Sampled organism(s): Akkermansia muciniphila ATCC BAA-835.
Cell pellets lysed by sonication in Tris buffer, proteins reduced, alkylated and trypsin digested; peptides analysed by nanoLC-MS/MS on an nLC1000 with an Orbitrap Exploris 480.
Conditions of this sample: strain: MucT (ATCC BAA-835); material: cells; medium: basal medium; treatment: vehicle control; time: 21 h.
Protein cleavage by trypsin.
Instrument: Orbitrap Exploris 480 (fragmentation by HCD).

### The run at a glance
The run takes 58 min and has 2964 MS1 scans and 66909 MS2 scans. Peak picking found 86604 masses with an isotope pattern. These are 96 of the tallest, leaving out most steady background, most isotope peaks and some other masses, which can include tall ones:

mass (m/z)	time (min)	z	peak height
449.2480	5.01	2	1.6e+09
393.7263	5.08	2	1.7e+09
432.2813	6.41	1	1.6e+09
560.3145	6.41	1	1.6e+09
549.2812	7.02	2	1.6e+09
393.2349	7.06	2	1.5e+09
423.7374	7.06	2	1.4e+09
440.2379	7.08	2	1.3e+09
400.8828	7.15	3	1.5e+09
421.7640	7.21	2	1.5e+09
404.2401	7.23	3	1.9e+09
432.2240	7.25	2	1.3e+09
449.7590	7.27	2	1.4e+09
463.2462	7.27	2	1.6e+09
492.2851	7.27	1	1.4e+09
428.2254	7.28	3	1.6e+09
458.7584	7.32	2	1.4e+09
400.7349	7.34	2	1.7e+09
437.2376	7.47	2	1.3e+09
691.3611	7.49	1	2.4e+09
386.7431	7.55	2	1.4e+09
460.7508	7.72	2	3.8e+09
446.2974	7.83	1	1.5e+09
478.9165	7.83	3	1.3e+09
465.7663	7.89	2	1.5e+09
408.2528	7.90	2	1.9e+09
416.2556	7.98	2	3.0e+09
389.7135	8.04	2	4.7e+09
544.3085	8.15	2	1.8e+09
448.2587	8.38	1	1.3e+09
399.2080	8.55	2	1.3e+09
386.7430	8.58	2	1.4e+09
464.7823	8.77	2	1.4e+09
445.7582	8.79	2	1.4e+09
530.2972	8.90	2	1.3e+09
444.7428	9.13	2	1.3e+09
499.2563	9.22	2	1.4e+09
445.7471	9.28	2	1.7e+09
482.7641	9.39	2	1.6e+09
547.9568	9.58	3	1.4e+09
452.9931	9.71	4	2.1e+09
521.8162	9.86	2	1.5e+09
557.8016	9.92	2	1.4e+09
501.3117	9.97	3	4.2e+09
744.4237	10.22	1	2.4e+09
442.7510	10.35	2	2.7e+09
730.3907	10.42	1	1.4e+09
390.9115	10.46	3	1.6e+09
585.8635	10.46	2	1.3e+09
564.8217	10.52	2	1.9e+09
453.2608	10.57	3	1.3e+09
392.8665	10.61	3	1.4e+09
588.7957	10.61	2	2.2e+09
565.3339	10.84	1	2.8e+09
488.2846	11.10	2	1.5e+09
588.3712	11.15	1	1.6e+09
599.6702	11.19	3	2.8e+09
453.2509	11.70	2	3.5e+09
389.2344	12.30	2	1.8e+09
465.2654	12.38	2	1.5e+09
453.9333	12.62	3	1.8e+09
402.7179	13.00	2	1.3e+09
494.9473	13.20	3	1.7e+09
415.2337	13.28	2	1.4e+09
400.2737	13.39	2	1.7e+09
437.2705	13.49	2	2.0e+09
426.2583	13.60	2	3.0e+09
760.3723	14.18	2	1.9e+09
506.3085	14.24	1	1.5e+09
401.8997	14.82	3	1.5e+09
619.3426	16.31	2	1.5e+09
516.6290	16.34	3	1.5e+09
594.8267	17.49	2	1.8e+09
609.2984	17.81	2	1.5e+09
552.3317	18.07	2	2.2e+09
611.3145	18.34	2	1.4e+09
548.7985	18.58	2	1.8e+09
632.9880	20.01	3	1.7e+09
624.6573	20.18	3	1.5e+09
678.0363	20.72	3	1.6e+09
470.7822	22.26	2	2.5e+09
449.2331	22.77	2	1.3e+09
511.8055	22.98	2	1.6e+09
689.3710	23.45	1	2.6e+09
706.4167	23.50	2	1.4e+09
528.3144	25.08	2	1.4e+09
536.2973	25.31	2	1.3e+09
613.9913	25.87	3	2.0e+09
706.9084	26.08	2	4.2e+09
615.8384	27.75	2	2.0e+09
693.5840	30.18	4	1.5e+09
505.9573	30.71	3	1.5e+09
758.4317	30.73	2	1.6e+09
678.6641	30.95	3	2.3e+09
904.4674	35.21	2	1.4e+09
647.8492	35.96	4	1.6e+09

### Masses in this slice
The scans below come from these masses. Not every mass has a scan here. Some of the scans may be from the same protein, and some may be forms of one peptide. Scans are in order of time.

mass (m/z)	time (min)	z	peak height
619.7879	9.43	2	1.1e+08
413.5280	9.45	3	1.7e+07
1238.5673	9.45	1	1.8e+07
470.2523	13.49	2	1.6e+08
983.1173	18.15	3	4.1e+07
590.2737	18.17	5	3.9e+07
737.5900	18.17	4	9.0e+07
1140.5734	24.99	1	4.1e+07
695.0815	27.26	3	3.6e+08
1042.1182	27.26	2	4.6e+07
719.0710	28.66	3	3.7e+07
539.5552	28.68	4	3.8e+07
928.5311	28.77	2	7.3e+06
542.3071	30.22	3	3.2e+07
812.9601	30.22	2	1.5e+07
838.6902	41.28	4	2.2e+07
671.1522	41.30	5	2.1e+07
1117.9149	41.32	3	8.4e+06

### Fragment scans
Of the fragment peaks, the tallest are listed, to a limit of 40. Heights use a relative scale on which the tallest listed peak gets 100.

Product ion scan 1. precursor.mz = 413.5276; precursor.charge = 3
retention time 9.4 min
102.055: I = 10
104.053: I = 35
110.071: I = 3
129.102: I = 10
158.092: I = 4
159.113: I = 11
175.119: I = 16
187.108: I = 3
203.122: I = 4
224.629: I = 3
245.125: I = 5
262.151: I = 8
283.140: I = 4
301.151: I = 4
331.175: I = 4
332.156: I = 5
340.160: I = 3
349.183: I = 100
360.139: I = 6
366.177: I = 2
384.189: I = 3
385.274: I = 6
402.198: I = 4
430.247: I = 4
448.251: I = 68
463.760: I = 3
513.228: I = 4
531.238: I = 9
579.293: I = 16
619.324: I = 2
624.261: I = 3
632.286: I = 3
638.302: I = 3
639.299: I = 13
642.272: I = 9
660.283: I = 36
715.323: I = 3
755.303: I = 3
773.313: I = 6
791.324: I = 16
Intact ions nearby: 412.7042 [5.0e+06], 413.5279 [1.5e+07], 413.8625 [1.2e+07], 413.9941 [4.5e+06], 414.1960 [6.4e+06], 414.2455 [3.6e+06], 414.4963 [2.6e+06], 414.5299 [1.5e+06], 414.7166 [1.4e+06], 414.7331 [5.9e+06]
Peaks accounted for: {"175.119": "y1", "262.151": "y2", "349.183": "y3", "448.251": "y4", "224.629": "y4²⁺", "579.293": "y5", "301.151": "b3", "402.198": "b4", "531.238": "b5", "660.283": "b6", "791.324": "b7", "158.092": "y1-NH3", "245.125": "y2-NH3", "331.175": "y3-H2O", "332.156": "y3-NH3", "283.140": "b3-H2O", "384.189": "b4-H2O", "513.228": "b5-H2O", "642.272": "b6-H2O", "773.313": "b7-H2O", "632.286": "a6", "159.113": "int. VS-CO", "187.108": "int. VS", "360.139": "int. TEE", "102.055": "imm. E", "104.053": "imm. M"}
Interpretation: DGKTEEMVSSR - near certain

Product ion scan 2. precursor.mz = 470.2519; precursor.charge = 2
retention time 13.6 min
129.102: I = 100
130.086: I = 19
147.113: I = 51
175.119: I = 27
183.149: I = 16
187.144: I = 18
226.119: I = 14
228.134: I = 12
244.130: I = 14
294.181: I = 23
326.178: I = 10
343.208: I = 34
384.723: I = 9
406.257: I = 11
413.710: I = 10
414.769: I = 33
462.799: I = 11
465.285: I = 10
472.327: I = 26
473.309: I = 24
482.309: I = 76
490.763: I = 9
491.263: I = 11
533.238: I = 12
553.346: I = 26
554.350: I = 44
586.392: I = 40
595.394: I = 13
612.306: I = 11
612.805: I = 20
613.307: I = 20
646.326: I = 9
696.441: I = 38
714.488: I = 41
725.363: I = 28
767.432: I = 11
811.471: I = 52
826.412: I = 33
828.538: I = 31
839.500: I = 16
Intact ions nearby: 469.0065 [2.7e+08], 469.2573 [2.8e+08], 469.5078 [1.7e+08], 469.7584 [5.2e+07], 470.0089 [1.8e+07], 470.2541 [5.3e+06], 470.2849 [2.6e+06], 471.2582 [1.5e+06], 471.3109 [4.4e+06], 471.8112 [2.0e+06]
Peaks accounted for: {"147.113": "y1", "294.181": "y2", "725.363": "y6", "826.412": "y7", "413.710": "y7²⁺", "646.326": "b6", "129.102": "y1-H2O", "130.086": "y1-NH3", "187.144": "a2"}
Interpretation: ITGMKDFK - toss-up / LTGMKDFK - toss-up
Apparently also in the isolation window: KDTLPPIR, charge 2, m/z 470.29; its peaks: y1 175.119, b2 244.130, y4 482.309, y5 595.394, y6 696.441, y7 811.471

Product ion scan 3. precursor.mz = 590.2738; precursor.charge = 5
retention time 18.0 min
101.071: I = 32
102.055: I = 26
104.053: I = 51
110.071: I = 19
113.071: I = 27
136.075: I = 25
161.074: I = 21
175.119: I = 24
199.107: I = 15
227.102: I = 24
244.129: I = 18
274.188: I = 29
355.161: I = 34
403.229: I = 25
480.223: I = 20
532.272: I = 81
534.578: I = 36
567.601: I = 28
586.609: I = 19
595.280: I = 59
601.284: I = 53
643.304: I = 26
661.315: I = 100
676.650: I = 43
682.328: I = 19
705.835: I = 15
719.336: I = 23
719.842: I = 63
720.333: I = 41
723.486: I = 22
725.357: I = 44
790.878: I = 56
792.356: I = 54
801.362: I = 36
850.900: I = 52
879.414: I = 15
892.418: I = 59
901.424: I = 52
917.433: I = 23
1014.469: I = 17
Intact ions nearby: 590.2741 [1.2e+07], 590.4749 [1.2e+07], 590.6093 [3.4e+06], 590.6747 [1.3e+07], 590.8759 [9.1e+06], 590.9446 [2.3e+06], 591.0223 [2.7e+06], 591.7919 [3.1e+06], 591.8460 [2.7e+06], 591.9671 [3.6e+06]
Peaks accounted for: {"175.119": "y1", "274.188": "y2", "403.229": "y3", "532.272": "y4", "661.315": "y5", "792.356": "y6", "917.433": "b8", "480.223": "b13³⁺", "801.362": "b14²⁺", "534.578": "b14³⁺", "850.900": "b15²⁺", "567.601": "b15³⁺", "901.424": "b16²⁺", "601.284": "b16³⁺", "676.650": "b18³⁺", "719.336": "b19³⁺", "643.304": "y5-H2O", "892.418": "b16-H2O²⁺", "199.107": "int. TP", "227.102": "int. PE", "355.161": "int. PEQ", "101.071": "imm. Q", "102.055": "imm. E", "104.053": "imm. M", "110.071": "imm. H", "136.075": "imm. Y"}
Interpretation: GVNRHESHPETGHYVTPEQMEEEVR - near certain

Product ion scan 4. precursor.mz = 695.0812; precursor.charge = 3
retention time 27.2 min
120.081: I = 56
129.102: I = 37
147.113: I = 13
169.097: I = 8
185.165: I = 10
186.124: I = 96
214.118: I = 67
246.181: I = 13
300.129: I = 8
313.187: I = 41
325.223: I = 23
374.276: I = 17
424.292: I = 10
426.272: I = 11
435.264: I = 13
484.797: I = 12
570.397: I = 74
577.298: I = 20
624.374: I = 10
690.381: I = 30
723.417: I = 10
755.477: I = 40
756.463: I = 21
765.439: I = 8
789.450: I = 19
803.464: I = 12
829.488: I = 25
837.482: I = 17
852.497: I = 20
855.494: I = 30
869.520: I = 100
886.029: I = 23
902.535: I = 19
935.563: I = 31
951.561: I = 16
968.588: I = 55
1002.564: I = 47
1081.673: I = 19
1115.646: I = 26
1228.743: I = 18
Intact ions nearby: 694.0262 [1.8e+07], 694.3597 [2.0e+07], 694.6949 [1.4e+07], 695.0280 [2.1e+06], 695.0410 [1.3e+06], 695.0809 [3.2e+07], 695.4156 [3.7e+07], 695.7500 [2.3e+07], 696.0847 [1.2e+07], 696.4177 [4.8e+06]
Peaks accounted for: {"147.113": "y1", "246.181": "y2", "374.276": "y3", "570.397": "y5", "755.477": "y7", "869.520": "y8", "435.264": "y8²⁺", "968.588": "y9", "484.797": "y9²⁺", "1081.673": "y10", "1228.743": "y11", "765.439": "y14²⁺", "829.488": "y15²⁺", "886.029": "y16²⁺", "935.563": "y17²⁺", "214.118": "b2", "313.187": "b3", "426.272": "b4", "855.494": "b8", "1002.564": "b9", "1115.646": "b10", "129.102": "y1-H2O", "852.497": "y8-NH3", "951.561": "y9-NH3", "837.482": "b8-H2O", "186.124": "a2", "300.129": "int. NGQ", "325.223": "int. PVK", "424.292": "int. PVKV", "120.081": "imm. F"}
Interpretation: NVVIKDSVFLVNGQPVKVK - near certain

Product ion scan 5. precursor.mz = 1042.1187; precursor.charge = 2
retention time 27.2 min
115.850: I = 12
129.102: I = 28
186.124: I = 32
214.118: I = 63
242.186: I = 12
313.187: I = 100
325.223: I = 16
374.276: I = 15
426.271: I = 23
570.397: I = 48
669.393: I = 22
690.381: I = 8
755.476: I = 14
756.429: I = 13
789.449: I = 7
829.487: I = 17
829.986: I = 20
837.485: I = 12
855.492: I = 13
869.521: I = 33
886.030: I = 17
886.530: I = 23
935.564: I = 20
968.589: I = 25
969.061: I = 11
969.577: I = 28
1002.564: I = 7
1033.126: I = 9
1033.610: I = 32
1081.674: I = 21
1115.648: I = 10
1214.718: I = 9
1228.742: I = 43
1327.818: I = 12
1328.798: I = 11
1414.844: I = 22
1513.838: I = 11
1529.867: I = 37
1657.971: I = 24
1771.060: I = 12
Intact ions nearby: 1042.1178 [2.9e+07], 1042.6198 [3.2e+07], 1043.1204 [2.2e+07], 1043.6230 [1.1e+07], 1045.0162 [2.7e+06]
Same neutral mass as scan 4, in a different charge state and at about the same time. Shared peaks include that scan's y7, y8, y9, y10, y11, y15²⁺, y16²⁺ and y17²⁺.
Peaks accounted for: {"374.276": "y3", "570.397": "y5", "755.476": "y7", "869.521": "y8", "968.589": "y9", "1081.674": "y10", "1228.742": "y11", "1327.818": "y12", "1414.844": "y13", "1529.867": "y14", "1657.971": "y15", "829.487": "y15²⁺", "1771.060": "y16", "886.030": "y16²⁺", "935.564": "y17²⁺", "214.118": "b2", "313.187": "b3", "426.271": "b4", "669.393": "b6", "756.429": "b7", "855.492": "b8", "1002.564": "b9", "1115.648": "b10", "1214.718": "b11", "1513.838": "b14", "969.061": "b18²⁺", "129.102": "y1-H2O", "837.485": "b8-H2O", "186.124": "a2", "1033.610": "parent-NH3²⁺", "242.186": "int. IK", "325.223": "int. PVK", "829.986": "y15²⁺ isotope", "886.530": "y16²⁺ isotope"}
Interpretation: NVVIKDSVFLVNGQPVKVK - near certain

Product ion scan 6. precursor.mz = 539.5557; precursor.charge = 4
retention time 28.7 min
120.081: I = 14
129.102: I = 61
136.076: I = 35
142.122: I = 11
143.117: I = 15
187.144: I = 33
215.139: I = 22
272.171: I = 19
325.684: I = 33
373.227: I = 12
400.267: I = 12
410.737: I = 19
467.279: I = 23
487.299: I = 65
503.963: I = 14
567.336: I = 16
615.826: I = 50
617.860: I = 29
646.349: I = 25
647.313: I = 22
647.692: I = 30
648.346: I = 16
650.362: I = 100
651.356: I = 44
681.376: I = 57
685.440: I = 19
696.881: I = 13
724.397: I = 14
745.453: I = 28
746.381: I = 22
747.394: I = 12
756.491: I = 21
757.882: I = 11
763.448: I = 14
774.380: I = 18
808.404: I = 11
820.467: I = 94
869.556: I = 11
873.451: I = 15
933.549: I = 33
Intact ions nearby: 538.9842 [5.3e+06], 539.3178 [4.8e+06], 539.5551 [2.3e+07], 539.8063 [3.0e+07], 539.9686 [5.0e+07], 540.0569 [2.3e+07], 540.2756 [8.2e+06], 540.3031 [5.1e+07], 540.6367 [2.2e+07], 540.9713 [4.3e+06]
Peaks accounted for: {"272.171": "y2", "400.267": "y3", "487.299": "y4", "650.362": "y5", "325.684": "y5²⁺", "763.448": "y6", "820.467": "y7", "410.737": "y7²⁺", "933.549": "y8", "467.279": "y8²⁺", "567.336": "y10²⁺", "617.860": "y11²⁺", "503.963": "y13³⁺", "647.692": "y17³⁺", "681.376": "y18³⁺", "215.139": "b2", "696.881": "b13²⁺", "187.144": "a2", "120.081": "imm. F", "136.076": "imm. Y"}
Interpretation: ITGMKDFKTSLLGIYSKPR - near certain
Apparently also in the isolation window: KFGGQEVIAGNIIIR, charge 3, m/z 538.98; its peaks: b6 647.313, y6 685.440, b7 746.381, y8 869.556

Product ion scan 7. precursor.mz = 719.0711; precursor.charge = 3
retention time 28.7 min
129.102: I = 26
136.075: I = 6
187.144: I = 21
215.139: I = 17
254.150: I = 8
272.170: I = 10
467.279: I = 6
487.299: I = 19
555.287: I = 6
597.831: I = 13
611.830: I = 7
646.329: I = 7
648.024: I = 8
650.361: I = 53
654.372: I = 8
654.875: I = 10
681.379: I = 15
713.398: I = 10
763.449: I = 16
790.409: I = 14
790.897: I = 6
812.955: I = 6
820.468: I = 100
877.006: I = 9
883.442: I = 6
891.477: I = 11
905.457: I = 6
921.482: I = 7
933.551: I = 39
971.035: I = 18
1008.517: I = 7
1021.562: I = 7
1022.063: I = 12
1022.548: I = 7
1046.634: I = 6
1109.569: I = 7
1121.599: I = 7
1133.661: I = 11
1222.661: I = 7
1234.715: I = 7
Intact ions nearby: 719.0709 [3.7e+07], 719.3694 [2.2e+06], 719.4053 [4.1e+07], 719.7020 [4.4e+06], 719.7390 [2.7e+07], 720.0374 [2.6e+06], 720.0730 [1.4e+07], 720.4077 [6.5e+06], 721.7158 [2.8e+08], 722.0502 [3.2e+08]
Same neutral mass as scan 6, in a different charge state and at about the same time. Recurring here: that scan's y2, y4, y5, y6, y7, y8, y8²⁺ and y18³⁺.
Peaks accounted for: {"272.170": "y2", "487.299": "y4", "650.361": "y5", "763.449": "y6", "820.468": "y7", "933.551": "y8", "467.279": "y8²⁺", "1046.634": "y9", "1133.661": "y10", "1234.715": "y11", "812.955": "y14²⁺", "877.006": "y15²⁺", "971.035": "y17²⁺", "1021.562": "y18²⁺", "681.379": "y18³⁺", "215.139": "b2", "646.329": "b6", "921.482": "b8", "1109.569": "b10", "555.287": "b10²⁺", "1222.661": "b11", "611.830": "b11²⁺", "254.150": "b3-H2O", "187.144": "a2", "713.398": "parent-NH3³⁺", "136.075": "imm. Y", "1022.063": "y18²⁺ isotope"}
Interpretation: ITGMKDFKTSLLGIYSKPR - near certain

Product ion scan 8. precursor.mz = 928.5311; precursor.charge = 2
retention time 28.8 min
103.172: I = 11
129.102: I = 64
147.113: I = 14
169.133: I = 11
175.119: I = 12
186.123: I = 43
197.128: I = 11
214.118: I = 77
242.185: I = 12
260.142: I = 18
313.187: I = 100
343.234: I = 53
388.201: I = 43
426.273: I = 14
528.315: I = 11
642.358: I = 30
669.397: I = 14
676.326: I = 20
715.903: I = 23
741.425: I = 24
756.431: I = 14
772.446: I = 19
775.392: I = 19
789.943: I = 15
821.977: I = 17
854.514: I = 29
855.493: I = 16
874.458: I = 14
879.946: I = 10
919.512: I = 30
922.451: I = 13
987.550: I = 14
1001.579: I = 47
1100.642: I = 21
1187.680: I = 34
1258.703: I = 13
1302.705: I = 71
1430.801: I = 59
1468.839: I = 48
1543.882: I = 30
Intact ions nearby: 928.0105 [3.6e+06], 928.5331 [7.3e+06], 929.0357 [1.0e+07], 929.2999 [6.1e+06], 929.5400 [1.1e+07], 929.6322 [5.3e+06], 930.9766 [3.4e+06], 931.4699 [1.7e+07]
Against scan 4, the neutral mass is about 227.17 Da lighter. Recurring here: scan 4's b2, b3, b4, b8 and y1. Shifted by that mass: that scan's y7 to 528.315 (y5 here), y8 to 642.358 (y6 here), y9 to 741.425 (y7 here), y10 to 854.514 (y8 here), y11 to 1001.579 (y9 here).
Peaks accounted for: {"147.113": "y1", "343.234": "y3", "528.315": "y5", "642.358": "y6", "741.425": "y7", "854.514": "y8", "1001.579": "y9", "1100.642": "y10", "1187.680": "y11", "1302.705": "y12", "1430.801": "y13", "715.903": "y13²⁺", "1543.882": "y14", "772.446": "y14²⁺", "821.977": "y15²⁺", "214.118": "b2", "313.187": "b3", "426.273": "b4", "669.397": "b6", "756.431": "b7", "855.493": "b8", "129.102": "y1-H2O", "186.123": "a2", "169.133": "int. PV-CO", "197.128": "int. PV", "242.185": "int. IK"}
Interpretation: NVVIKDSVFLVNGQPVK - very likely

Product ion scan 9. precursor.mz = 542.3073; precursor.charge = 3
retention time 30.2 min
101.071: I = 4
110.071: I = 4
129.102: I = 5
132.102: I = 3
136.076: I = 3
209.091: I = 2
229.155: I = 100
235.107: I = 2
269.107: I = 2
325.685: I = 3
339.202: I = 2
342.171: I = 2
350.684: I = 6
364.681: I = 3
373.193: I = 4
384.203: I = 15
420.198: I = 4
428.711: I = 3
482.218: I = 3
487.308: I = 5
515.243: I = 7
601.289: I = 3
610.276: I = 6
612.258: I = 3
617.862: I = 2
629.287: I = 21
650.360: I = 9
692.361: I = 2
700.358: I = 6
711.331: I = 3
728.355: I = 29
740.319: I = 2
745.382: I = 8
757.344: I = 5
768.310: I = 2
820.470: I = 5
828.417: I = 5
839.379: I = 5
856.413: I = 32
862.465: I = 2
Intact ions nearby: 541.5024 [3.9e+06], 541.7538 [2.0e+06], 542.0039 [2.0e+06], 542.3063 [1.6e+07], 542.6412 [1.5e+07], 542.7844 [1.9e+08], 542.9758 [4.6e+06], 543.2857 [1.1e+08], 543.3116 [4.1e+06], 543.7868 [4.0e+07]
Against scan 7, this peptide measures about 530.29 Da lighter. The peaks in common include scan 7's y5 and y7. Shifted by that mass: scan 7's b11 to 692.361 (b6 here).
Peaks accounted for: {"650.360": "y5", "325.685": "y5²⁺", "820.470": "y7", "617.862": "y11²⁺", "692.361": "b6", "862.465": "b8", "373.193": "b3-H2O", "235.107": "a2", "136.076": "imm. Y"}
Interpretation: DFKTSLLGIYSKPR - very likely
Apparently also in the isolation window: VFHMNVQPL, charge 2, m/z 542.78; its peaks: y1 132.102, y2 229.155, b3 384.203, b4 515.243, b5 629.287, b6 728.355, b7 856.413

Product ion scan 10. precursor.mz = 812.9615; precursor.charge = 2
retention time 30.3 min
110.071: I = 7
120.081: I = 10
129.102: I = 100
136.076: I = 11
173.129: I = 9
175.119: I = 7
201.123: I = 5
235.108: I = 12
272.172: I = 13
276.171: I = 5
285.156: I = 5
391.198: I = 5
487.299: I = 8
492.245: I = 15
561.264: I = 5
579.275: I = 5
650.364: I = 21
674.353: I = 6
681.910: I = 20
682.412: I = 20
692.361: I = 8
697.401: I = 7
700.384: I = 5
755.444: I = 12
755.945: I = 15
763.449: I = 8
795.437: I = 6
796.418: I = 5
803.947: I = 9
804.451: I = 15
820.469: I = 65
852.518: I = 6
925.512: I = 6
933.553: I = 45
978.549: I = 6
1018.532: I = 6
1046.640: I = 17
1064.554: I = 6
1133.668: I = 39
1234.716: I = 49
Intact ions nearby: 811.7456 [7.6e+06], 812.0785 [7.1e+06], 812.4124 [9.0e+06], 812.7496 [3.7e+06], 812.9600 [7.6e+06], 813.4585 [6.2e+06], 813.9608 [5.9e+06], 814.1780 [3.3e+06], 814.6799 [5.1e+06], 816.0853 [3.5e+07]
The same neutral mass as scan 9, at another charge and at about the same time. The peaks in common include that scan's b6, y5 and y7.
Peaks accounted for: {"175.119": "y1", "272.172": "y2", "487.299": "y4", "650.364": "y5", "763.449": "y6", "820.469": "y7", "933.553": "y8", "1046.640": "y9", "1133.668": "y10", "1234.716": "y11", "681.910": "y12²⁺", "755.444": "y13²⁺", "391.198": "b3", "492.245": "b4", "579.275": "b5", "692.361": "b6", "561.264": "b5-H2O", "674.353": "b6-H2O", "235.108": "a2", "803.947": "parent-H2O²⁺", "804.451": "parent-NH3²⁺", "173.129": "int. SL-CO", "201.123": "int. SL", "276.171": "int. FK", "120.081": "imm. F", "136.076": "imm. Y", "682.412": "y12²⁺ isotope", "755.945": "y13²⁺ isotope"}
Interpretation: DFKTSLLGIYSKPR - near certain

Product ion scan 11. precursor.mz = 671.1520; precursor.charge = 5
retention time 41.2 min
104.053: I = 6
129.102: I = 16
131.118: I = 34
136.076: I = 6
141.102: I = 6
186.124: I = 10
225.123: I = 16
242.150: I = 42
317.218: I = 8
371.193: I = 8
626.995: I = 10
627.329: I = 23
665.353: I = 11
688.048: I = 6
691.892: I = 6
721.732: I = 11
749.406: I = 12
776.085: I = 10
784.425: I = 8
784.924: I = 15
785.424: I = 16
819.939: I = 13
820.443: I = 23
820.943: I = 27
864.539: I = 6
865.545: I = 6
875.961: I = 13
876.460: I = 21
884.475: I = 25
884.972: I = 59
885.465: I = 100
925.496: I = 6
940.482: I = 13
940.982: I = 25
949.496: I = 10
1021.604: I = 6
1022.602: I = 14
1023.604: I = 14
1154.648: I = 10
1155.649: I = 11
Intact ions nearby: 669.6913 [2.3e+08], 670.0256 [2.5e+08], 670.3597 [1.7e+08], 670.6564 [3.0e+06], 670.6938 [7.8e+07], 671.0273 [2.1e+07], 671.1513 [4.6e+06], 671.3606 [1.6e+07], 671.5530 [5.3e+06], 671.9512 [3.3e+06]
Peaks accounted for: {"925.496": "y16²⁺", "688.048": "y18³⁺", "721.732": "y19³⁺", "776.085": "y20³⁺", "104.053": "imm. M", "136.076": "imm. Y"}
Interpretation: LWSAEDPNLYTLVLTLKRDGKTEEMVSSR - toss-up

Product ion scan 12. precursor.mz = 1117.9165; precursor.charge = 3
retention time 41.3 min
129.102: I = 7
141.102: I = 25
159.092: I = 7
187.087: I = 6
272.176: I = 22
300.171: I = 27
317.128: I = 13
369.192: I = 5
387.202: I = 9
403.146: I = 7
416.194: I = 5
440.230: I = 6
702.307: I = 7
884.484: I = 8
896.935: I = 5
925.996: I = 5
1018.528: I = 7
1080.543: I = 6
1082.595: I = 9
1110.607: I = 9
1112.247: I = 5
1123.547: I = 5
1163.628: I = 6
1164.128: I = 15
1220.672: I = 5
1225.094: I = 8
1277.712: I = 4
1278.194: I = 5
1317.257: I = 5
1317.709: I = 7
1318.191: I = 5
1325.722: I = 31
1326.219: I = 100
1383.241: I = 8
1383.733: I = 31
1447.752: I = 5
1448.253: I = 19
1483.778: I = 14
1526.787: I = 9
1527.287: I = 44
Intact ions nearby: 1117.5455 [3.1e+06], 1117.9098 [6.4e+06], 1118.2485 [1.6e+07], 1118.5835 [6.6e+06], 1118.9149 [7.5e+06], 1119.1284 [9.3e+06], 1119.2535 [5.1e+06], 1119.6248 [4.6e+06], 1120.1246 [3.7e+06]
Peaks accounted for: {"1123.547": "y10", "1163.628": "y20²⁺", "1325.722": "y23²⁺", "1383.241": "y24²⁺", "1447.752": "y25²⁺", "1526.787": "y27²⁺", "300.171": "b2", "387.202": "b3", "702.307": "b6", "369.192": "b3-H2O", "440.230": "b4-H2O", "272.176": "a2", "1112.247": "parent-NH3³⁺", "403.146": "int. SAED", "159.092": "imm. W", "1164.128": "y20²⁺ isotope"}
Interpretation: LWSAEDPNLYTLVLTLKRDGKTEEMVSSR - very likely

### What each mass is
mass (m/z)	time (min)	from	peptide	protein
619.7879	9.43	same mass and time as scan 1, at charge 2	DGKTEEMVSSR	beta-galactosidase (B2UQC2)
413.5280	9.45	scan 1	DGKTEEMVSSR	beta-galactosidase (B2UQC2)
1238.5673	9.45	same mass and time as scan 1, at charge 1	DGKTEEMVSSR	beta-galactosidase (B2UQC2)
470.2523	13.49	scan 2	ITGMKDFK (I or L uncertain)	beta-galactosidase (B2UQC2)
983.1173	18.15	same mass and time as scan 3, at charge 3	GVNRHESHPETGHYVTPEQMEEEVR	beta-galactosidase (B2UQC2)
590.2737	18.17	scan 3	GVNRHESHPETGHYVTPEQMEEEVR	beta-galactosidase (B2UQC2)
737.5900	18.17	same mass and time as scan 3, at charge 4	GVNRHESHPETGHYVTPEQMEEEVR	beta-galactosidase (B2UQC2)
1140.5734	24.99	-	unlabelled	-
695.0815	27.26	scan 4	NVVIKDSVFLVNGQPVKVK	beta-galactosidase (B2UQC2)
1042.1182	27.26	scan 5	NVVIKDSVFLVNGQPVKVK	beta-galactosidase (B2UQC2)
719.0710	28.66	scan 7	ITGMKDFKTSLLGIYSKPR	beta-galactosidase (B2UQC2)
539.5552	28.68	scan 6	ITGMKDFKTSLLGIYSKPR	beta-galactosidase (B2UQC2)
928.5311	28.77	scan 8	NVVIKDSVFLVNGQPVK	beta-galactosidase (B2UQC2)
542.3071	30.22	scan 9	DFKTSLLGIYSKPR	beta-galactosidase (B2UQC2)
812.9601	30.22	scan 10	DFKTSLLGIYSKPR	beta-galactosidase (B2UQC2)
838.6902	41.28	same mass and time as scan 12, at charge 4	LWSAEDPNLYTLVLTLKRDGKTEEMVSSR	beta-galactosidase (B2UQC2)
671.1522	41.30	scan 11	LWSAEDPNLYTLVLTLKRDGKTEEMVSSR (uncertain)	beta-galactosidase (B2UQC2), if the peptide is right
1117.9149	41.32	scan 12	LWSAEDPNLYTLVLTLKRDGKTEEMVSSR	beta-galactosidase (B2UQC2)

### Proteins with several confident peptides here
- Scans 1, 2, 3, 4, 5, 6, 7, 8, 9, 10 and 12: 8 peptides of beta-galactosidase (Amuc_0824, B2UQC2). These scans cover residues 347-394 and 399-442 of its 1264 residues. Scan 11 may belong here too.